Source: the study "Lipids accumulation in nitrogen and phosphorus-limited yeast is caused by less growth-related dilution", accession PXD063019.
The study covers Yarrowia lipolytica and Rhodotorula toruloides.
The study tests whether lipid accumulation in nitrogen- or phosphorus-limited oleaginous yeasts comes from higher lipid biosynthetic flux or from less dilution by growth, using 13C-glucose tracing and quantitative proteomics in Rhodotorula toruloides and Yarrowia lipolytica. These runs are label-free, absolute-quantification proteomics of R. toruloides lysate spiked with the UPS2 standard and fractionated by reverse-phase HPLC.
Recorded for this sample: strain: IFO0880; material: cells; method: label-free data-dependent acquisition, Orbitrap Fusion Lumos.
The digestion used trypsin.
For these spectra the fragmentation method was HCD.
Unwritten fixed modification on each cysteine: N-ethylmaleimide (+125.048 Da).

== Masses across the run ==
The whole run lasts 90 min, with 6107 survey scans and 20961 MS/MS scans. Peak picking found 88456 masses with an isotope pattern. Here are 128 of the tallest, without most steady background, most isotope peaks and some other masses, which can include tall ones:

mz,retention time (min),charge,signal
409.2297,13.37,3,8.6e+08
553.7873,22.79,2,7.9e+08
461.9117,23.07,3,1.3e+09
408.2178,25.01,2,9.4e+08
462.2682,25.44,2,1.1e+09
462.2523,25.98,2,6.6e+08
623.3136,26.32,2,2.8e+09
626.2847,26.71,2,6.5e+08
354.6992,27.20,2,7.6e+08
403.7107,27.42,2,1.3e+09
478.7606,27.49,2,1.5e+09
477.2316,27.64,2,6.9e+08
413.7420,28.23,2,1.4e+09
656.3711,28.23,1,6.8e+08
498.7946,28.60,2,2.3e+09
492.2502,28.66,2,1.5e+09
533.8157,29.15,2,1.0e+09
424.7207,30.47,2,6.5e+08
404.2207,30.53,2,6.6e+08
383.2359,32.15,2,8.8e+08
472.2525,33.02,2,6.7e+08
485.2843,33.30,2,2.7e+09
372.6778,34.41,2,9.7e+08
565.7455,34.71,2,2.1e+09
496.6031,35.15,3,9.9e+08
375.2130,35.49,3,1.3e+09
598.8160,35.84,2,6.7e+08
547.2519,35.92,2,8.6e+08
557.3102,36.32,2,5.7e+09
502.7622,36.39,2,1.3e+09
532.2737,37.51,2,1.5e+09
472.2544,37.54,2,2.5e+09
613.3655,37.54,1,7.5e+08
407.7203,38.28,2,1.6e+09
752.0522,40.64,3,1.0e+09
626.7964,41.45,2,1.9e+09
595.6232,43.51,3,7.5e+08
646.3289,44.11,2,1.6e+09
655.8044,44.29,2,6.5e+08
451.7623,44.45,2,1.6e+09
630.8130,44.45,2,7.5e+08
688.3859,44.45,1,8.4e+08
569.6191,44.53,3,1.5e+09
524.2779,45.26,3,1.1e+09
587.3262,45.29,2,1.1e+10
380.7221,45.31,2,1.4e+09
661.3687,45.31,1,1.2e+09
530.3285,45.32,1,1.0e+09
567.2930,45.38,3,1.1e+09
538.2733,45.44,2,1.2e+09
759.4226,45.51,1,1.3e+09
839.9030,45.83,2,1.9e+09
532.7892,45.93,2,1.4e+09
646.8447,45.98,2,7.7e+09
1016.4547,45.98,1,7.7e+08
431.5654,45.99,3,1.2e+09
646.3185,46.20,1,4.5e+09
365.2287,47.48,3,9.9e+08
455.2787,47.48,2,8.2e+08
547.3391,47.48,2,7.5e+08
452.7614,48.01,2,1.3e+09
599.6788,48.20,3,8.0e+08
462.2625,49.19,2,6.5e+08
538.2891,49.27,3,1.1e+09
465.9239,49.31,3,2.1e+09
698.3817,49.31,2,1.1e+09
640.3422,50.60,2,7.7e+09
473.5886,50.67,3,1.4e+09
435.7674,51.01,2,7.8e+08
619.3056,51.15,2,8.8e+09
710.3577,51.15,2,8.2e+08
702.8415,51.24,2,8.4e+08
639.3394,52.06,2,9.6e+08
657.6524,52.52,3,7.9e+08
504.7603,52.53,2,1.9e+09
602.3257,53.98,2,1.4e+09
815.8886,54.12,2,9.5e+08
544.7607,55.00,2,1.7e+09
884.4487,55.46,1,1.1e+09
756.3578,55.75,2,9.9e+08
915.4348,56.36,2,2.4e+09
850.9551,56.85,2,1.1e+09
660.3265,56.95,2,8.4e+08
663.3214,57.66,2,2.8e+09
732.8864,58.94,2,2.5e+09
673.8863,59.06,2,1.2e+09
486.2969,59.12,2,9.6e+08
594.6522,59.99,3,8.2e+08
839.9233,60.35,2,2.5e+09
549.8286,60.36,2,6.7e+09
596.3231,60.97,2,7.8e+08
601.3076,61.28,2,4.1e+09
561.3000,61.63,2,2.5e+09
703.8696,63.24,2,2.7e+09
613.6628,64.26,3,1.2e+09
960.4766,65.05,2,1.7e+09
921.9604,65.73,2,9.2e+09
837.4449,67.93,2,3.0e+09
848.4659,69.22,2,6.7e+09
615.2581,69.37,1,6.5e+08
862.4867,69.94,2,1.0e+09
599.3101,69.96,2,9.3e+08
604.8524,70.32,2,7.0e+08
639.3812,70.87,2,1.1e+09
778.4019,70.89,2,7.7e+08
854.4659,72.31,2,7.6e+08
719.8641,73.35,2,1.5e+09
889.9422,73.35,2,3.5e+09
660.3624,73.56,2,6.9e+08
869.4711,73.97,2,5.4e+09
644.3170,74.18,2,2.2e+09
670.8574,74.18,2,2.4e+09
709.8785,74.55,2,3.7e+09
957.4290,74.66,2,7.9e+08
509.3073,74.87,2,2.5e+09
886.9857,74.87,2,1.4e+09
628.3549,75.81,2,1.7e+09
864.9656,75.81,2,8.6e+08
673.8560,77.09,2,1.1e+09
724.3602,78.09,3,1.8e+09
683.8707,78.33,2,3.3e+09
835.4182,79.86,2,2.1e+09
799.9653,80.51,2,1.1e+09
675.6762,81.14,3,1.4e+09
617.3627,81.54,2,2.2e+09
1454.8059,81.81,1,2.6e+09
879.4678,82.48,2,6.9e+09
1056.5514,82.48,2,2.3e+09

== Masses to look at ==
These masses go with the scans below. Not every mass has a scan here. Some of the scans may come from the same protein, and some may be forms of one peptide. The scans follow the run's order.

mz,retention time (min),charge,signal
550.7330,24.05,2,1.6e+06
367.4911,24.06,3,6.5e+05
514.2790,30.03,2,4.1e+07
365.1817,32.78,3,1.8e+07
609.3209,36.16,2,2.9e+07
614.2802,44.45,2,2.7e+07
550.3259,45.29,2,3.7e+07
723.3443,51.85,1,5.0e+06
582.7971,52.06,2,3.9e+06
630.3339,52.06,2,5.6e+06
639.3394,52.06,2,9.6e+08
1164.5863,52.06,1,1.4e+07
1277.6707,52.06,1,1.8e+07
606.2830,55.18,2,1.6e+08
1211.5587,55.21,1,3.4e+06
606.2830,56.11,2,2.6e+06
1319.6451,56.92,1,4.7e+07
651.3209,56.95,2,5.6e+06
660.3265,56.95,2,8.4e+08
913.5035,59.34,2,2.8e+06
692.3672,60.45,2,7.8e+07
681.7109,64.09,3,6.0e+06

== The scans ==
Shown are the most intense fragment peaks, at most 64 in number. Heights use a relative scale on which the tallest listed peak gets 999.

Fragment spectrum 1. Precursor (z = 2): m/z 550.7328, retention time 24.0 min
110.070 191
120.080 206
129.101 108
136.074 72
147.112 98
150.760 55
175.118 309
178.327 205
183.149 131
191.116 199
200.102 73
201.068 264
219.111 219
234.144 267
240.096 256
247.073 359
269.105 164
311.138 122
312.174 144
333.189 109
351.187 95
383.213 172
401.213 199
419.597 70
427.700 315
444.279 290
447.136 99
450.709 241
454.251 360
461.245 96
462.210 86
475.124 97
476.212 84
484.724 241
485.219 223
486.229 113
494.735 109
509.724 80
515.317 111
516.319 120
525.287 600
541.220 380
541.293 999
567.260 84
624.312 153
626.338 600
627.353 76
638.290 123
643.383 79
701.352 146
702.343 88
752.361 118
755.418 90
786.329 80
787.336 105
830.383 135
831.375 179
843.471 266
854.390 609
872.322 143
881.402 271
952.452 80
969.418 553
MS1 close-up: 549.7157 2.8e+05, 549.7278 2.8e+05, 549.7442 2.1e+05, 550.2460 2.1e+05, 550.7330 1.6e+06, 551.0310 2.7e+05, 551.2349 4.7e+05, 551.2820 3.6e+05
Ranked matches:
1. MDCTAAAHR (prob. 0.99)
Protein: Vacuolar protein sorting-associated protein 28 (RHTO0S_11e04544g, A0A061B8R7)
Matched peaks: 110.070 [H immonium], 175.118 [y(1)], 247.073 [b(2)], 312.174 [y(2)], 383.213 [y(3)], 427.700 [y(7)(2+)], 447.136 [a(3)], 454.251 [y(4)], 475.124 [b(3)], 476.212 [y(8)-H2O(2+)], 485.219 [y(8)(2+)], 525.287 [y(5)], 626.338 [y(6)], 854.390 [y(7)], 969.418 [y(8)]

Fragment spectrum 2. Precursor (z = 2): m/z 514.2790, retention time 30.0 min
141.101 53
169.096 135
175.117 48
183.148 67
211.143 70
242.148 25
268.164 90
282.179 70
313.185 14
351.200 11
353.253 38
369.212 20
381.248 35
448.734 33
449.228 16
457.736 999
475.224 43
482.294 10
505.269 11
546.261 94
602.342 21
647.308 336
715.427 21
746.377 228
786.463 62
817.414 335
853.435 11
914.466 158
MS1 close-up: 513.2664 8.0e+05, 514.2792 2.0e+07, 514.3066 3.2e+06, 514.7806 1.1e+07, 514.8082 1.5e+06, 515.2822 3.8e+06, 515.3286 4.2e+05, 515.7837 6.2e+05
Ranked matches:
1. IPAVTANADR (prob. 0.99)
Protein: Armadillo-type fold (AAT19DRAFT_16480, A0A2T0A3L8)
Matched peaks: 141.101 [int(PA-CO)], 169.096 [int(PA)], 175.117 [y(1)], 183.148 [a(2)], 211.143 [b(2)], 268.164 [int(PAV)], 282.179 [b(3)], 353.253 [a(4)], 369.212 [int(PAVT)], 381.248 [b(4)], 448.734 [y(9)-H2O(2+)], 457.736 [y(9)(2+)], 475.224 [y(4)], 482.294 [b(5)], 505.269 [p-H2O(2+)], 546.261 [y(5)], 647.308 [y(6)], 746.377 [y(7)], 817.414 [y(8)], 853.435 [b(9)], 914.466 [y(9)]
Probable co-eluting peptide: LQAIMARPK (2+, m/z 514.31): 242.148 [b(2)], 313.185 [b(3)], 602.342 [y(5)], 715.427 [y(6)], 786.463 [y(7)]

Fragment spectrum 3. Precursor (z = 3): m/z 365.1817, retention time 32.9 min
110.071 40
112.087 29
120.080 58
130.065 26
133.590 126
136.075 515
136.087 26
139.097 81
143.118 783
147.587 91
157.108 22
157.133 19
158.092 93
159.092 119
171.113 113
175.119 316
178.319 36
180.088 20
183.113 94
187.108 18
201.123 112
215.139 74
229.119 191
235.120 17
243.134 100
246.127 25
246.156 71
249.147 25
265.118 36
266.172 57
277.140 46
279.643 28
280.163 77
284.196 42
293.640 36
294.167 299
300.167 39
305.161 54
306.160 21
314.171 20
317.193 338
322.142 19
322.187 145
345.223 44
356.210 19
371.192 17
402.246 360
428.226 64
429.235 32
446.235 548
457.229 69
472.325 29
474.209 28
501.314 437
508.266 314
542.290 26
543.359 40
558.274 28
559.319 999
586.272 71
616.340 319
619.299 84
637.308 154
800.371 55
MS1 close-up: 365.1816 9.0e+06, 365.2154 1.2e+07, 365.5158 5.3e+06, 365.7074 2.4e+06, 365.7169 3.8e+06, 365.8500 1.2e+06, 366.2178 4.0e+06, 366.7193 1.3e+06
Ranked matches:
1. RHYEWFR (prob. 0.99)
Protein: Mannosyl-oligosaccharide glucosidase (FGENESH: predicted gene_11.256, A0A0K3CJP7)
Matched peaks: 110.071 [H immonium], 112.087 [R-NH3 immonium], 120.080 [F immonium], 136.075 [Y immonium], 147.587 [b(2)(2+)], 157.108 [y(1)-H2O], 158.092 [y(1)-NH3], 159.092 [W immonium], 175.119 [y(1)], 229.119 [b(3)(2+)], 246.127 [y(3)-NH3(2+)], 266.172 [a(2)], 277.140 [b(2)-NH3], 293.640 [b(4)(2+)], 294.167 [b(2)], 305.161 [y(2)-NH3], 322.187 [y(2)], 429.235 [a(3)], 457.229 [b(3)], 508.266 [y(3)], 558.274 [a(4)], 586.272 [b(4)], 619.299 [y(4)-H2O], 637.308 [y(4)], 800.371 [y(5)]

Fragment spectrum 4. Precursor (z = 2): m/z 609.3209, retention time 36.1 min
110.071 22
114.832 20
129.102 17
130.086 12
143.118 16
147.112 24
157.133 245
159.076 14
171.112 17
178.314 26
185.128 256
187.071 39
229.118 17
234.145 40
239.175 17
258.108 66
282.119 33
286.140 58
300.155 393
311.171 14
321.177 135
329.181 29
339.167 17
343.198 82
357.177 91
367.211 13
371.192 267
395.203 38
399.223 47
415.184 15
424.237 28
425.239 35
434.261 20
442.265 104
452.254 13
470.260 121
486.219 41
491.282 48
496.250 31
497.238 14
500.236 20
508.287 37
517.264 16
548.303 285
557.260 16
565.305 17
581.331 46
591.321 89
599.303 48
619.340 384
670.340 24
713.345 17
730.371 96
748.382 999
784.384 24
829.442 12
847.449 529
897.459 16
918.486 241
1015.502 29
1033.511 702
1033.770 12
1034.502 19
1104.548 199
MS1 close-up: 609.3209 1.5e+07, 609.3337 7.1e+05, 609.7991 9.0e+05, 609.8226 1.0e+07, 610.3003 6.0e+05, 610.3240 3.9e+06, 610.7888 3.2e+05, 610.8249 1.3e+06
Ranked matches:
1. LADAVEAGGISSK (prob. 0.99)
Protein: Armadillo-type fold (AAT19DRAFT_16480, A0A2T0A3L8)
Matched peaks: 129.102 [y(1)-H2O], 130.086 [y(1)-NH3], 143.118 [int(AV-CO)], 147.112 [y(1)], 157.133 [a(2)], 159.076 [int(AD-CO)], 171.112 [int(AV)], 185.128 [b(2)], 187.071 [int(AD)], 229.118 [int(VE)], 234.145 [y(2)], 258.108 [int(ADA)], 286.140 [int(DAV)], 300.155 [b(3)], 321.177 [y(3)], 343.198 [a(4)], 357.177 [int(ADAV)], 371.192 [b(4)], 415.184 [int(DAVE)], 434.261 [y(4)], 442.265 [a(5)], 452.254 [b(5)-H2O], 470.260 [b(5)], 491.282 [y(5)], 517.264 [y(11)(2+)], 548.303 [y(6)], 599.303 [b(6)], 619.340 [y(7)], 670.340 [b(7)], 730.371 [y(8)-H2O], 748.382 [y(8)], 784.384 [b(9)], 829.442 [y(9)-H2O], 847.449 [y(9)], 897.459 [b(10)], 918.486 [y(10)], 1015.502 [y(11)-H2O], 1033.511 [y(11)], 1104.548 [y(12)]

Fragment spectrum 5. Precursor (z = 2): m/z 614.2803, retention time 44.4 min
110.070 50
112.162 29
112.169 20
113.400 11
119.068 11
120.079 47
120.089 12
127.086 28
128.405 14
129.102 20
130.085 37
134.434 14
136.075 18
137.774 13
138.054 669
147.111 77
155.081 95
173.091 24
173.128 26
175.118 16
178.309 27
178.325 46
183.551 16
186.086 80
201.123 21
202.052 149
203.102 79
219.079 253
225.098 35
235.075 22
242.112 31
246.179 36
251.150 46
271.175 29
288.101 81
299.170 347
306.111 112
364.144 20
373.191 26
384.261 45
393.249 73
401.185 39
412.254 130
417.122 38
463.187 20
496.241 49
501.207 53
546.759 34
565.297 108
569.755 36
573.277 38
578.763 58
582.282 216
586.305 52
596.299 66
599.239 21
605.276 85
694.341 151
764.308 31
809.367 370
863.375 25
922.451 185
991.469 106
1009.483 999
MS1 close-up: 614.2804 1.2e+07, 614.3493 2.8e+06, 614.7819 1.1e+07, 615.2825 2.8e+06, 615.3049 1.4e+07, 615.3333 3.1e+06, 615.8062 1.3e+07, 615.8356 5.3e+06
Ranked matches:
1. AM(+15.99)SLDEGDFVK (prob. 0.99)
Protein: BY PROTMAP: gi|472580523|gb|EMS18315.1| endoplasmic reticulum protein [Rhodosporidium toruloides NP11] gi|647401908|emb|CDR48263.1| RHTO0S16e04808g1_1 [Rhodosporidium toruloides] (FGENESH: predicted gene_7.8, A0A0K3CGP4)
Matched peaks: 120.079 [F immonium], 129.102 [y(1)-H2O], 130.085 [y(1)-NH3], 147.111 [y(1)], 155.081 [b(2)-CH4SO], 173.128 [int(SL-CO)], 201.123 [int(SL)], 219.079 [b(2)], 235.075 [int(M(+15.99)S)], 242.112 [b(3)-CH4SO], 246.179 [y(2)], 288.101 [b(3)-H2O], 306.111 [b(3)], 393.249 [y(3)], 401.185 [b(4)-H2O], 417.122 [int(DEGD)], 463.187 [int(M(+15.99)SLD)], 496.241 [y(9)-H2O(2+)], 565.297 [y(5)], 569.755 [y(10)-H2O(2+)], 578.763 [y(10)(2+)], 582.282 [p-CH4SO(2+)], 605.276 [p-H2O(2+)], 694.341 [y(6)], 809.367 [y(7)], 922.451 [y(8)], 991.469 [y(9)-H2O], 1009.483 [y(9)]

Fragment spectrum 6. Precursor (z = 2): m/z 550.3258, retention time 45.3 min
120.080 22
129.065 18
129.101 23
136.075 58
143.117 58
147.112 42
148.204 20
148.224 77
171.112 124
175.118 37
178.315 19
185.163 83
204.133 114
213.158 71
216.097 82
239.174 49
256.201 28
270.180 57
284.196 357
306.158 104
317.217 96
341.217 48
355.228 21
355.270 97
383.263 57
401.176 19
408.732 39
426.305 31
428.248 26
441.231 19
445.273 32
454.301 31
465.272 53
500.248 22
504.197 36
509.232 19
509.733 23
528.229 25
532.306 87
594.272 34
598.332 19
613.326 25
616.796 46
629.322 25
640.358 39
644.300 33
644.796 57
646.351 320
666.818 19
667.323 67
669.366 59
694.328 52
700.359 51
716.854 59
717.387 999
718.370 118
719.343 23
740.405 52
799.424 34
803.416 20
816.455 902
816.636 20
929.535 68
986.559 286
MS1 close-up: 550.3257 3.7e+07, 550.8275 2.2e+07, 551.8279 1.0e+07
Ranked matches:
1. LGIVANSQLGK (prob. 0.99)
Protein: Armadillo-type fold (AAT19DRAFT_16480, A0A2T0A3L8)
Matched peaks: 129.101 [y(1)-H2O], 143.117 [a(2)], 147.112 [y(1)], 171.112 [b(2)], 185.163 [int(IV-CO)], 204.133 [y(2)], 213.158 [int(IV)], 216.097 [int(SQ)], 256.201 [a(3)], 270.180 [int(GIV)], 284.196 [b(3)], 317.217 [y(3)], 341.217 [int(GIVA)], 355.270 [a(4)], 383.263 [b(4)], 401.176 [int(ANSQ)], 408.732 [y(8)(2+)], 426.305 [a(5)], 428.248 [y(4)-NH3], 445.273 [y(4)], 454.301 [b(5)], 465.272 [y(9)(2+)], 532.306 [y(5)], 629.322 [y(6)-NH3], 646.351 [y(6)], 700.359 [y(7)-NH3], 717.387 [y(7)], 799.424 [y(8)-NH3], 816.455 [y(8)], 929.535 [y(9)], 986.559 [y(10)]

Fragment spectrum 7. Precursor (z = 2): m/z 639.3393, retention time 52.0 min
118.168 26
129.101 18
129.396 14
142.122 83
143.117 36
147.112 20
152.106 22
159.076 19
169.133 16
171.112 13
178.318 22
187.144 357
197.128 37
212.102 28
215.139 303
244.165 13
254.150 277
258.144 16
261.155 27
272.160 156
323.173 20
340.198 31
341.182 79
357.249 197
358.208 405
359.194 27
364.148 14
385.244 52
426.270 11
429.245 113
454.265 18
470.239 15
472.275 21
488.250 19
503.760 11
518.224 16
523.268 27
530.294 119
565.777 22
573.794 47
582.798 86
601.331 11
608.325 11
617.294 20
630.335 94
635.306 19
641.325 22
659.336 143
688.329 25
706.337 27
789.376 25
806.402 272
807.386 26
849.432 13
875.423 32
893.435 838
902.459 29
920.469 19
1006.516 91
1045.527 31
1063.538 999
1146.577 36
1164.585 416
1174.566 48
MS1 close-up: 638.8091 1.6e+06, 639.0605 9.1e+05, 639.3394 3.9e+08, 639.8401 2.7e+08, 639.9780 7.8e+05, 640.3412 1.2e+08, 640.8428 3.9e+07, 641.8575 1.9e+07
Ranked matches:
1. ITGLSFETAPNK (prob. 0.99)
Protein: fumarate hydratase (FGENESH: predicted gene_5.217, A0A0K3CHZ0)
Matched peaks: 129.101 [y(1)-H2O], 143.117 [int(GL-CO)], 147.112 [y(1)], 159.076 [int(TG)], 171.112 [int(GL)], 187.144 [a(2)], 197.128 [b(2)-H2O], 212.102 [int(PN)], 215.139 [b(2)], 244.165 [a(3)], 254.150 [b(3)-H2O], 258.144 [int(GLS)], 261.155 [y(2)], 272.160 [b(3)], 340.198 [y(3)-H2O], 341.182 [y(3)-NH3], 357.249 [a(4)], 358.208 [y(3)], 359.194 [int(TGLS)], 364.148 [int(SFE)], 385.244 [b(4)], 429.245 [y(4)], 454.265 [b(5)-H2O], 472.275 [b(5)], 503.760 [y(9)(2+)], 523.268 [y(10)-H2O(2+)], 530.294 [y(5)], 573.794 [y(11)-H2O(2+)], 582.798 [y(11)(2+)], 601.331 [b(6)-H2O], 630.335 [p-H2O(2+)], 641.325 [y(6)-H2O], 659.336 [y(6)], 789.376 [y(7)-NH3], 806.402 [y(7)], 849.432 [b(8)], 875.423 [y(8)-H2O], 893.435 [y(8)], 902.459 [b(9)-H2O], 920.469 [b(9)], 1006.516 [y(9)], 1045.527 [y(10)-H2O], 1063.538 [y(10)], 1146.577 [y(11)-H2O], 1164.585 [y(11)]

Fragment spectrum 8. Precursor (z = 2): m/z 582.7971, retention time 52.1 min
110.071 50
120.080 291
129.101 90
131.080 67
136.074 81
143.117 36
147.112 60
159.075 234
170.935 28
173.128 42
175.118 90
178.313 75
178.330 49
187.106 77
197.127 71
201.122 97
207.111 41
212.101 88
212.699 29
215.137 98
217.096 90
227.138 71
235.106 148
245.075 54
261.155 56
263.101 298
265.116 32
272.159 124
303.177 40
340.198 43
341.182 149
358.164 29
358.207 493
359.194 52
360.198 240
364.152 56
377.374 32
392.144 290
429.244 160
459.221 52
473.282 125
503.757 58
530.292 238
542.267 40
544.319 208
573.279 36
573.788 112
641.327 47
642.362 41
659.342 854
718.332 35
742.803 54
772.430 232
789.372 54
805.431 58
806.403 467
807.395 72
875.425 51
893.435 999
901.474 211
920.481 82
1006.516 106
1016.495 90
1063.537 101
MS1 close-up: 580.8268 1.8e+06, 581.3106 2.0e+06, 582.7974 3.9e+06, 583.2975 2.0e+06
Against scan 7, this peptide measures about 113.08 Da lighter. The two peak together, so the shorter may have broken off the longer in the ion source. The peaks in common include that scan's y(4), y(5), y(6), y(7), y(8), y(9), y(9)(2+) and y(10). Moved by the same mass: that scan's b(3) to 159.075 (b(2) here), b(4) to 272.159 (b(3) here), b(5) to 359.194 (b(4) here), b(9) to 807.395 (b(8) here).
Ranked matches:
1. TGLSFETAPNK (prob. 0.99)
Protein: fumarate hydratase (FGENESH: predicted gene_5.217, A0A0K3CHZ0)
Matched peaks: 120.080 [F immonium], 129.101 [y(1)-H2O], 131.080 [a(2)], 147.112 [y(1)], 159.075 [b(2)], 173.128 [int(LS-CO)], 201.122 [int(LS)], 207.111 [int(SF-CO)], 212.101 [int(PN)], 217.096 [int(SF-H2O)], 235.106 [int(SF)], 261.155 [y(2)], 272.159 [b(3)], 340.198 [y(3)-H2O], 341.182 [b(4)-H2O], 358.207 [y(3)], 359.194 [b(4)], 364.152 [int(SFE)], 429.244 [y(4)], 503.757 [y(9)(2+)], 530.292 [y(5)], 573.788 [p-H2O(2+)], 641.327 [y(6)-H2O], 659.342 [y(6)], 718.332 [b(7)-H2O], 789.372 [b(8)-H2O], 806.403 [y(7)], 807.395 [b(8)], 875.425 [y(8)-H2O], 893.435 [y(8)], 1006.516 [y(9)], 1063.537 [y(10)]

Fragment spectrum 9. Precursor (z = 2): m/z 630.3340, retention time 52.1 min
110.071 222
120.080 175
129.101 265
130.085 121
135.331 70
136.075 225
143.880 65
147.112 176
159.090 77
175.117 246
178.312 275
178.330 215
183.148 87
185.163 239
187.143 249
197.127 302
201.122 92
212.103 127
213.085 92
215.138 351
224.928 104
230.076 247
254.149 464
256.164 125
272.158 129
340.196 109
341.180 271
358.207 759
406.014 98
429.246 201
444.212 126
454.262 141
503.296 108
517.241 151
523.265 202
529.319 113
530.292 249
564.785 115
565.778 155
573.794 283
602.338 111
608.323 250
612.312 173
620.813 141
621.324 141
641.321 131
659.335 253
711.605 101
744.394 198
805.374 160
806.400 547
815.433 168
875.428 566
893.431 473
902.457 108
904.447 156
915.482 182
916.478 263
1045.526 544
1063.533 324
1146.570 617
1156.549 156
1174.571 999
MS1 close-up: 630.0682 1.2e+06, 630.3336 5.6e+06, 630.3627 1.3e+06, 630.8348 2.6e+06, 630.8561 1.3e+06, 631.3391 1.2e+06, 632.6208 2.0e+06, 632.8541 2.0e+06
Relative to scan 7, this peptide measures about 18.01 Da lighter. Shared peaks include scan 7's b(2), b(3), y(1), y(3), y(4), y(5), y(6) and y(7). Moved by the same mass: that scan's b(5) to 454.262, b(9) to 902.457, y(8) to 875.428, y(10) to 1045.526, y(11) to 1146.570.
Ranked matches:
1. ITGLS(-18.01)FETAPNK (prob. 0.80)
2. none of these (prob. 0.20)
Protein: fumarate hydratase (FGENESH: predicted gene_5.217, A0A0K3CHZ0), if the peptide is right
Matched peaks: 120.080 [F immonium], 129.101 [y(1)-H2O], 130.085 [y(1)-NH3], 147.112 [y(1)], 187.143 [a(2)], 197.127 [b(2)-H2O], 212.103 [int(PN)], 215.138 [b(2)], 254.149 [b(3)-H2O], 272.158 [b(3)], 340.196 [y(3)-H2O], 341.180 [y(3)-NH3], 358.207 [y(3)], 429.246 [y(4)], 454.262 [b(5)], 523.265 [y(10)(2+)], 530.292 [y(5)], 564.785 [y(11)-H2O(2+)], 573.794 [y(11)(2+)], 621.324 [p-H2O(2+)], 641.321 [y(6)-H2O], 659.335 [y(6)], 806.400 [y(7)], 875.428 [y(8)], 902.457 [b(9)], 1045.526 [y(10)], 1146.570 [y(11)]

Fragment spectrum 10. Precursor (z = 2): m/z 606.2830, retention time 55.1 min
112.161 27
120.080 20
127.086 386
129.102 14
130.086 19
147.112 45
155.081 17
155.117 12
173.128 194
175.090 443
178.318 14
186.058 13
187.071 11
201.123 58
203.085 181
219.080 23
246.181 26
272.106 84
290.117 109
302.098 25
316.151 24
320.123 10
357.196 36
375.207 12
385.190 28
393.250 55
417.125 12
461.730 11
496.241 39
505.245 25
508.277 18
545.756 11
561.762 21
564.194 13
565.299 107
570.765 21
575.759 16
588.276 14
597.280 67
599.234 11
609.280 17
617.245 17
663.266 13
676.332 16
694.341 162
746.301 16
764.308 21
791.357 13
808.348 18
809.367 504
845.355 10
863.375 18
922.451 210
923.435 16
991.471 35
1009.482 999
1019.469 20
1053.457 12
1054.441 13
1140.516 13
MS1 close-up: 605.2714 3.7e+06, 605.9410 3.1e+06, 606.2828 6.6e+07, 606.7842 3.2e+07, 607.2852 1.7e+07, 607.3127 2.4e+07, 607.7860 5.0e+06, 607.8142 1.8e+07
Against scan 5, the neutral mass is about 15.99 Da lighter. Shared peaks include scan 5's y(1), y(2), y(3), y(5), y(6), y(7), y(8) and y(9). Moved by the same mass, divided by the ion's charge: that scan's b(2) to 203.085, b(3) to 290.117, y(10)(2+) to 570.765.
Ranked matches:
1. AMSLDEGDFVK (prob. 0.99)
Protein: BY PROTMAP: gi|472580523|gb|EMS18315.1| endoplasmic reticulum protein [Rhodosporidium toruloides NP11] gi|647401908|emb|CDR48263.1| RHTO0S16e04808g1_1 [Rhodosporidium toruloides] (FGENESH: predicted gene_7.8, A0A0K3CGP4)
Matched peaks: 120.080 [F immonium], 129.102 [y(1)-H2O], 130.086 [y(1)-NH3], 147.112 [y(1)], 173.128 [int(SL-CO)], 175.090 [a(2)], 187.071 [int(EG)], 201.123 [int(SL)], 203.085 [b(2)], 219.080 [int(MS)], 246.181 [y(2)], 272.106 [b(3)-H2O], 290.117 [b(3)], 302.098 [int(DEG)], 316.151 [int(SLD)], 320.123 [int(GDF)], 385.190 [b(4)-H2O], 393.250 [y(3)], 417.125 [int(DEGD)], 461.730 [y(8)(2+)], 496.241 [y(9)-H2O(2+)], 505.245 [y(9)(2+)], 508.277 [y(4)], 561.762 [y(10)-H2O(2+)], 565.299 [y(5)], 570.765 [y(10)(2+)], 597.280 [p-H2O(2+)], 676.332 [y(6)-H2O], 694.341 [y(6)], 791.357 [y(7)-H2O], 809.367 [y(7)], 922.451 [y(8)], 991.471 [y(9)-H2O], 1009.482 [y(9)], 1140.516 [y(10)]

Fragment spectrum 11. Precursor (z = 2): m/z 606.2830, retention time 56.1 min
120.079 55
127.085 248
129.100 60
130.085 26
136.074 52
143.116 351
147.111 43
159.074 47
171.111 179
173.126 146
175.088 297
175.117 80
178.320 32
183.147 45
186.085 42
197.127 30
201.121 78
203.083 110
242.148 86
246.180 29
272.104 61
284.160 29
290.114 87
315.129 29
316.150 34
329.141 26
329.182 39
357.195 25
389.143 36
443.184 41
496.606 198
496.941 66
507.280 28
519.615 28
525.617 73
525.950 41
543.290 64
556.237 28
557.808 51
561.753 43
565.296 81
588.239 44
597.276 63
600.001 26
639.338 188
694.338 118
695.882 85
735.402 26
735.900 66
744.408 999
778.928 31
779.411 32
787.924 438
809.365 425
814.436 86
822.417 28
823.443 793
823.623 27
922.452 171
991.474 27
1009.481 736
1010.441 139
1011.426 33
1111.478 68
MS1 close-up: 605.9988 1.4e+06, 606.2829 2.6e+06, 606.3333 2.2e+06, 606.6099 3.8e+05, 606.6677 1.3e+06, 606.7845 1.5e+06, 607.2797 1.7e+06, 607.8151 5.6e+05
Same precursor as scan 10. Shared peaks include scan 10's b(3), y(1), y(2), y(5), y(6), y(7), y(8) and y(9).
Ranked matches:
1. AMSLDEGDFVK (prob. 0.99)
Protein: BY PROTMAP: gi|472580523|gb|EMS18315.1| endoplasmic reticulum protein [Rhodosporidium toruloides NP11] gi|647401908|emb|CDR48263.1| RHTO0S16e04808g1_1 [Rhodosporidium toruloides] (FGENESH: predicted gene_7.8, A0A0K3CGP4)
Matched peaks: 120.079 [F immonium], 129.100 [y(1)-H2O], 130.085 [y(1)-NH3], 147.111 [y(1)], 175.088 [a(2)], 203.083 [b(2)], 246.180 [y(2)], 272.104 [b(3)-H2O], 290.114 [b(3)], 316.150 [int(SLD)], 561.753 [y(10)-H2O(2+)], 565.296 [y(5)], 597.276 [p-H2O(2+)], 694.338 [y(6)], 809.365 [y(7)], 922.452 [y(8)], 991.474 [y(9)-H2O], 1009.481 [y(9)]

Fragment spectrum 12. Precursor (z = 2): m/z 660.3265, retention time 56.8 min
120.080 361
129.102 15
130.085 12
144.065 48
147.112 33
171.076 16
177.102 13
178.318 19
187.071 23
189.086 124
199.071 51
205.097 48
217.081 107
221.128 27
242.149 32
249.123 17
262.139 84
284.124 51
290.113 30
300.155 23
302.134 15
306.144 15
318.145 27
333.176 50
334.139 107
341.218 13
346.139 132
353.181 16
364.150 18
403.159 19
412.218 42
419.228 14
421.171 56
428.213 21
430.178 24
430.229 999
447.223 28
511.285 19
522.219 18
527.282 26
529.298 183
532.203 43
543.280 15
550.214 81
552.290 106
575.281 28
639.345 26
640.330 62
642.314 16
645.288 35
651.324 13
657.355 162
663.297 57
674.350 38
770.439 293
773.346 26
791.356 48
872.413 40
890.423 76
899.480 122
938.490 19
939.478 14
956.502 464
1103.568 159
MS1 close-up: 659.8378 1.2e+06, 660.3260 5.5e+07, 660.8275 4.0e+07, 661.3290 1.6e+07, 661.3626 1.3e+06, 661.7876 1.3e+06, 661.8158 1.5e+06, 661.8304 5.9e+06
Ranked matches:
1. DTFGELQVPADK (prob. 0.99)
Protein: fumarate hydratase (FGENESH: predicted gene_5.217, A0A0K3CHZ0)
Matched peaks: 120.080 [F immonium], 129.102 [y(1)-H2O], 130.085 [y(1)-NH3], 147.112 [y(1)], 177.102 [int(FG-CO)], 187.071 [int(GE)], 189.086 [a(2)], 199.071 [b(2)-H2O], 205.097 [int(FG)], 217.081 [b(2)], 221.128 [int(TF-CO)], 242.149 [int(LQ)], 249.123 [int(TF)], 262.139 [y(2)], 284.124 [int(PAD)], 300.155 [int(GEL)], 306.144 [int(TFG)], 333.176 [y(3)], 334.139 [int(FGE)], 341.218 [int(LQV)], 346.139 [b(3)-H2O], 364.150 [b(3)], 403.159 [b(4)-H2O], 412.218 [y(4)-H2O], 421.171 [b(4)], 428.213 [int(GELQ)], 430.229 [y(4)], 447.223 [int(FGEL)], 511.285 [y(5)-H2O], 522.219 [a(5)], 529.298 [y(5)], 532.203 [b(5)-H2O], 543.280 [y(10)-H2O(2+)], 550.214 [b(5)], 552.290 [y(10)(2+)], 639.345 [y(6)-H2O], 640.330 [y(6)-NH3], 645.288 [b(6)-H2O], 651.324 [p-H2O(2+)], 657.355 [y(6)], 663.297 [b(6)], 770.439 [y(7)], 773.346 [b(7)-H2O], 791.356 [b(7)], 872.413 [b(8)-H2O], 890.423 [b(8)], 899.480 [y(8)], 938.490 [y(9)-H2O], 939.478 [y(9)-NH3], 956.502 [y(9)], 1103.568 [y(10)]

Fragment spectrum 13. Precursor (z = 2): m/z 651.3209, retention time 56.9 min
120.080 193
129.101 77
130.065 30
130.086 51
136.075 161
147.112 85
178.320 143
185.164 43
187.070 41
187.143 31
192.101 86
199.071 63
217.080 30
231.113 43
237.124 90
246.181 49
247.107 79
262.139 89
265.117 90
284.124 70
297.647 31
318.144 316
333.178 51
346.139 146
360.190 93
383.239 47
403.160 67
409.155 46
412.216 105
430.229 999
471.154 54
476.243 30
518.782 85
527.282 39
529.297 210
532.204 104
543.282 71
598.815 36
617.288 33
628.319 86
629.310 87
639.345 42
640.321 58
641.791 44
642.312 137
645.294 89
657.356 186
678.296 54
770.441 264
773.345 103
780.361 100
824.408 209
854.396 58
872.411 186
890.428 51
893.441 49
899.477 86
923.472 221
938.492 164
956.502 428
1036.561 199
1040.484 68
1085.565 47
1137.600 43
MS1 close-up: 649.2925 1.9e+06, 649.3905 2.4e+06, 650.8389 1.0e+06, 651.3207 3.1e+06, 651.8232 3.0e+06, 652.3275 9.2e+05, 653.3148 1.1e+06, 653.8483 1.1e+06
Ranked matches:
1. DTFGE(-18.01)LQVPADK (prob. 0.25)
2. DT(-18.01)FGELQVPADK (prob. 0.05)
3. D(-18.01)TFGELQVPADK (prob. 0.05)
4. none of these (prob. 0.65)
Protein: fumarate hydratase (FGENESH: predicted gene_5.217, A0A0K3CHZ0), if the peptide is right
Matched peaks for the first candidate: 120.080 [F immonium], 129.101 [y(1)-H2O], 130.086 [y(1)-NH3], 147.112 [y(1)], 187.070 [int(AD)], 199.071 [b(2)-H2O], 217.080 [b(2)], 262.139 [y(2)], 284.124 [int(PAD)], 333.178 [y(3)], 346.139 [b(3)-H2O], 403.160 [b(4)-H2O], 412.216 [y(4)-H2O], 430.229 [y(4)], 529.297 [y(5)], 532.204 [b(5)], 543.282 [y(10)(2+)], 617.288 [a(6)], 639.345 [y(6)-H2O], 640.321 [y(6)-NH3], 642.312 [p-H2O(2+)], 645.294 [b(6)], 657.356 [y(6)], 770.441 [y(7)], 773.345 [b(7)], 854.396 [b(8)-H2O], 872.411 [b(8)], 938.492 [y(9)], 1085.565 [y(10)]

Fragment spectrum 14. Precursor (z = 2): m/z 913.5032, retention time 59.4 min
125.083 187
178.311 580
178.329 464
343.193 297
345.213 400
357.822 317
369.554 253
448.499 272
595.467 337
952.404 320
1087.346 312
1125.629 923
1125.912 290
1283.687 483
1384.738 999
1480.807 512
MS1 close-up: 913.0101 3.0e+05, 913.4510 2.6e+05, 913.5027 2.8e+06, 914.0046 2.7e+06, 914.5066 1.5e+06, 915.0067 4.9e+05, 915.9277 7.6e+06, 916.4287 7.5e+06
Ranked matches:
1. ASALVTGTPTTSAPVPLSR (prob. 0.60)
2. none of these (prob. 0.40)
Protein: Receptor-activated Ca2+-permeable cation channel (AAT19DRAFT_16534, A0A2T0A3N5), if the peptide is right
Matched peaks: 343.193 [b(4)], 1125.629 [y(11)], 1283.687 [y(13)], 1384.738 [y(14)]

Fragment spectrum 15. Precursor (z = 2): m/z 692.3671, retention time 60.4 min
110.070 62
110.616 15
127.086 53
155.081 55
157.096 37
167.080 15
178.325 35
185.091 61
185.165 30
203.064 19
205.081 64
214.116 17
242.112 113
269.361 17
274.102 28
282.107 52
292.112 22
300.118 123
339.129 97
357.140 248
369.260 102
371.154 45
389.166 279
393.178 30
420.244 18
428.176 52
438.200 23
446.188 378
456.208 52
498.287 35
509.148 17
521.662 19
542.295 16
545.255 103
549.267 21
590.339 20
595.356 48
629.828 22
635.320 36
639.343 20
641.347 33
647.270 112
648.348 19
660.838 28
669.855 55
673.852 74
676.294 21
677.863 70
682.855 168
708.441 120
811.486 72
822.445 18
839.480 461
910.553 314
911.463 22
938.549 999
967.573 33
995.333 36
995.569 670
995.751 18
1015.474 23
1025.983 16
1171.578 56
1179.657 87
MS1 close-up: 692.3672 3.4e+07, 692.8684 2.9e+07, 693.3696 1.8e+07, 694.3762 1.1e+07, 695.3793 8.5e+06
Ranked matches:
1. LVRPELMVGPSDA (prob. 0.99)
Protein: fumarate hydratase (FGENESH: predicted gene_5.217, A0A0K3CHZ0)
Matched peaks: 127.086 [int(GP-CO)], 155.081 [int(GP)], 157.096 [int(VG)], 167.080 [int(PS-H2O)], 185.091 [int(PS)], 185.165 [a(2)], 203.064 [int(SD)], 205.081 [y(2)], 242.112 [int(GPS)], 274.102 [y(3)-H2O], 282.107 [int(PSD-H2O)], 292.112 [y(3)], 300.118 [int(PSD)], 357.140 [int(GPSD)], 369.260 [b(3)], 371.154 [y(4)-H2O], 389.166 [y(4)], 420.244 [b(7)(2+)], 428.176 [y(5)-H2O], 446.188 [y(5)], 498.287 [b(9)(2+)], 545.255 [y(6)], 595.356 [b(5)], 676.294 [y(7)], 708.441 [b(6)], 811.486 [a(7)], 822.445 [b(7)-NH3], 839.480 [b(7)], 910.553 [a(8)], 938.549 [b(8)], 967.573 [a(9)], 995.569 [b(9)], 1015.474 [y(10)], 1171.578 [y(11)], 1179.657 [b(11)]

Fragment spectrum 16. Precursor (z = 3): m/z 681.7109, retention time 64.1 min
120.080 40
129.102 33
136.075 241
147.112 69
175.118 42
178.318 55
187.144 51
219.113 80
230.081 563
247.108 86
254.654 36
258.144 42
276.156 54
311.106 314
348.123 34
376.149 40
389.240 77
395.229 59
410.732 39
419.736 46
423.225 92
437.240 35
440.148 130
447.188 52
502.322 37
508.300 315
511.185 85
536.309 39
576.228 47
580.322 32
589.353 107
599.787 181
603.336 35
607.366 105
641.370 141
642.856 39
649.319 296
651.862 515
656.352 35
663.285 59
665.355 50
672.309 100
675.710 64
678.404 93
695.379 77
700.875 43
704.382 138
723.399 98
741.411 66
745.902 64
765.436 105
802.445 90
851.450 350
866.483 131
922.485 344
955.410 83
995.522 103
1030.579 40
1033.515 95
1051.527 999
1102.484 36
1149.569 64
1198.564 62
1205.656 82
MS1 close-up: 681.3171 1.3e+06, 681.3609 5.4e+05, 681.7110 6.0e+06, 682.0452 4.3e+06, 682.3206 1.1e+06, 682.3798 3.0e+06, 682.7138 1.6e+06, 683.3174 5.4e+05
Ranked matches:
1. QPTILTSPPLETSAVPVHR (prob. 0.99)
Protein: BY PROTMAP: gi|472587266|gb|EMS24765.1| Rho guanyl-nucleotide exchange factor [Rhodosporidium toruloides NP11] gi|647401193|emb|CDR47273.1| RHTO0S14e01354g1_1 [Rhodosporidium toruloides] (FGENESH: predicted gene_2.555, A0A0K3CAF9)
Matched peaks: 175.118 [y(1)], 254.654 [y(4)(2+)], 258.144 [int(SAV)], 395.229 [int(SPPL)], 423.225 [b(4)-NH3], 437.240 [int(PPLE)], 508.300 [y(4)], 536.309 [b(5)-NH3], 603.336 [y(11)(2+)], 607.366 [y(5)], 642.856 [y(12)-H2O(2+)], 651.862 [y(12)(2+)], 675.710 [p-H2O(3+)], 678.404 [y(6)], 695.379 [y(13)(2+)], 723.399 [b(7)-H2O], 741.411 [b(7)], 745.902 [y(14)(2+)], 765.436 [y(7)], 802.445 [y(15)(2+)], 866.483 [y(8)], 995.522 [y(9)], 1030.579 [b(10)-H2O], 1205.656 [y(11)]
Probable co-eluting peptide: YM(+15.99)EAFDSLLEK (2+, m/z 681.32): 147.112 [y(1)], 276.156 [y(2)], 311.106 [b(2)], 389.240 [y(3)], 440.148 [b(3)], 502.322 [y(4)], 511.185 [b(4)], 589.353 [y(5)], 704.382 [y(6)], 851.450 [y(7)], 922.485 [y(8)], 1051.527 [y(9)], 1198.564 [y(10)]

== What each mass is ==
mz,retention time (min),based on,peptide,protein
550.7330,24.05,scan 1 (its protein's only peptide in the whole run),MDCTAAAHR,Vacuolar protein sorting-associated protein 28 (A0A061B8R7) (rests on one peptide)
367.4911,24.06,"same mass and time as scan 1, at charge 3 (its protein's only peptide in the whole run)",MDCTAAAHR,Vacuolar protein sorting-associated protein 28 (A0A061B8R7) (rests on one peptide)
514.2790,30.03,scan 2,IPAVTANADR,Armadillo-type fold (A0A2T0A3L8)
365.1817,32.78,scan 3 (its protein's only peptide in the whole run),RHYEWFR,Mannosyl-oligosaccharide glucosidase (A0A0K3CJP7) (rests on one peptide)
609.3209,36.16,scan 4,LADAVEAGGISSK,Armadillo-type fold (A0A2T0A3L8)
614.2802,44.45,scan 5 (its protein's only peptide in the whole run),AM(+15.99)SLDEGDFVK,BY PROTMAP: gi|472580523|gb|EMS18315.1| endoplasmic reticulum protein [Rhodosporidium toruloides NP11] gi|647401908|emb|CDR48263.1| RHTO0S16e04808g1_1 [Rhodosporidium toruloides] (A0A0K3CGP4) (rests on one peptide)
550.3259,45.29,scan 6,LGIVANSQLGK,Armadillo-type fold (A0A2T0A3L8)
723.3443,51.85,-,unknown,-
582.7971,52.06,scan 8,TGLSFETAPNK,fumarate hydratase (A0A0K3CHZ0)
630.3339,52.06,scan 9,ITGLS(-18.01)FETAPNK (uncertain),"fumarate hydratase (A0A0K3CHZ0), if the peptide is right"
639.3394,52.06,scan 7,ITGLSFETAPNK,fumarate hydratase (A0A0K3CHZ0)
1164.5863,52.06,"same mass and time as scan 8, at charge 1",TGLSFETAPNK,fumarate hydratase (A0A0K3CHZ0)
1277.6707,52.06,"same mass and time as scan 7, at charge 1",ITGLSFETAPNK,fumarate hydratase (A0A0K3CHZ0)
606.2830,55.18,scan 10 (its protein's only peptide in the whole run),AMSLDEGDFVK,BY PROTMAP: gi|472580523|gb|EMS18315.1| endoplasmic reticulum protein [Rhodosporidium toruloides NP11] gi|647401908|emb|CDR48263.1| RHTO0S16e04808g1_1 [Rhodosporidium toruloides] (A0A0K3CGP4) (rests on one peptide)
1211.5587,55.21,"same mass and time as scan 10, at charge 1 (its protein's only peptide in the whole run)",AMSLDEGDFVK,BY PROTMAP: gi|472580523|gb|EMS18315.1| endoplasmic reticulum protein [Rhodosporidium toruloides NP11] gi|647401908|emb|CDR48263.1| RHTO0S16e04808g1_1 [Rhodosporidium toruloides] (A0A0K3CGP4) (rests on one peptide)
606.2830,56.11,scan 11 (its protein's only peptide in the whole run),AMSLDEGDFVK,BY PROTMAP: gi|472580523|gb|EMS18315.1| endoplasmic reticulum protein [Rhodosporidium toruloides NP11] gi|647401908|emb|CDR48263.1| RHTO0S16e04808g1_1 [Rhodosporidium toruloides] (A0A0K3CGP4) (rests on one peptide)
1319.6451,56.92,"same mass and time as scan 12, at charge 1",DTFGELQVPADK,fumarate hydratase (A0A0K3CHZ0)
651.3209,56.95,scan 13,DTFGE(-18.01)LQVPADK (only a guess),"fumarate hydratase (A0A0K3CHZ0), if the peptide is right"
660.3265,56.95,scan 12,DTFGELQVPADK,fumarate hydratase (A0A0K3CHZ0)
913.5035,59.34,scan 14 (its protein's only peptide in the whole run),ASALVTGTPTTSAPVPLSR (uncertain),"Receptor-activated Ca2+-permeable cation channel (A0A2T0A3N5), if the peptide is right (rests on one peptide)"
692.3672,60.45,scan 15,LVRPELMVGPSDA,fumarate hydratase (A0A0K3CHZ0)
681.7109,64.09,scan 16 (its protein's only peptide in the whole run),QPTILTSPPLETSAVPVHR,BY PROTMAP: gi|472587266|gb|EMS24765.1| Rho guanyl-nucleotide exchange factor [Rhodosporidium toruloides NP11] gi|647401193|emb|CDR47273.1| RHTO0S14e01354g1_1 [Rhodosporidium toruloides] (A0A0K3CAF9) (rests on one peptide)

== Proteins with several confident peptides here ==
- Scans 2, 4 and 6: 3 peptides of Armadillo-type fold (AAT19DRAFT_16480, A0A2T0A3L8). These scans cover residues 898-908, 1162-1171 and 1787-1799 of its 2843 residues.
- Scans 7, 8, 12 and 15: 4 peptides of fumarate hydratase (FGENESH: predicted gene_5.217, A0A0K3CHZ0). These scans cover residues 19-30, 265-276 and 465-477 of its 477 residues. Scans 9 and 13 may belong here too.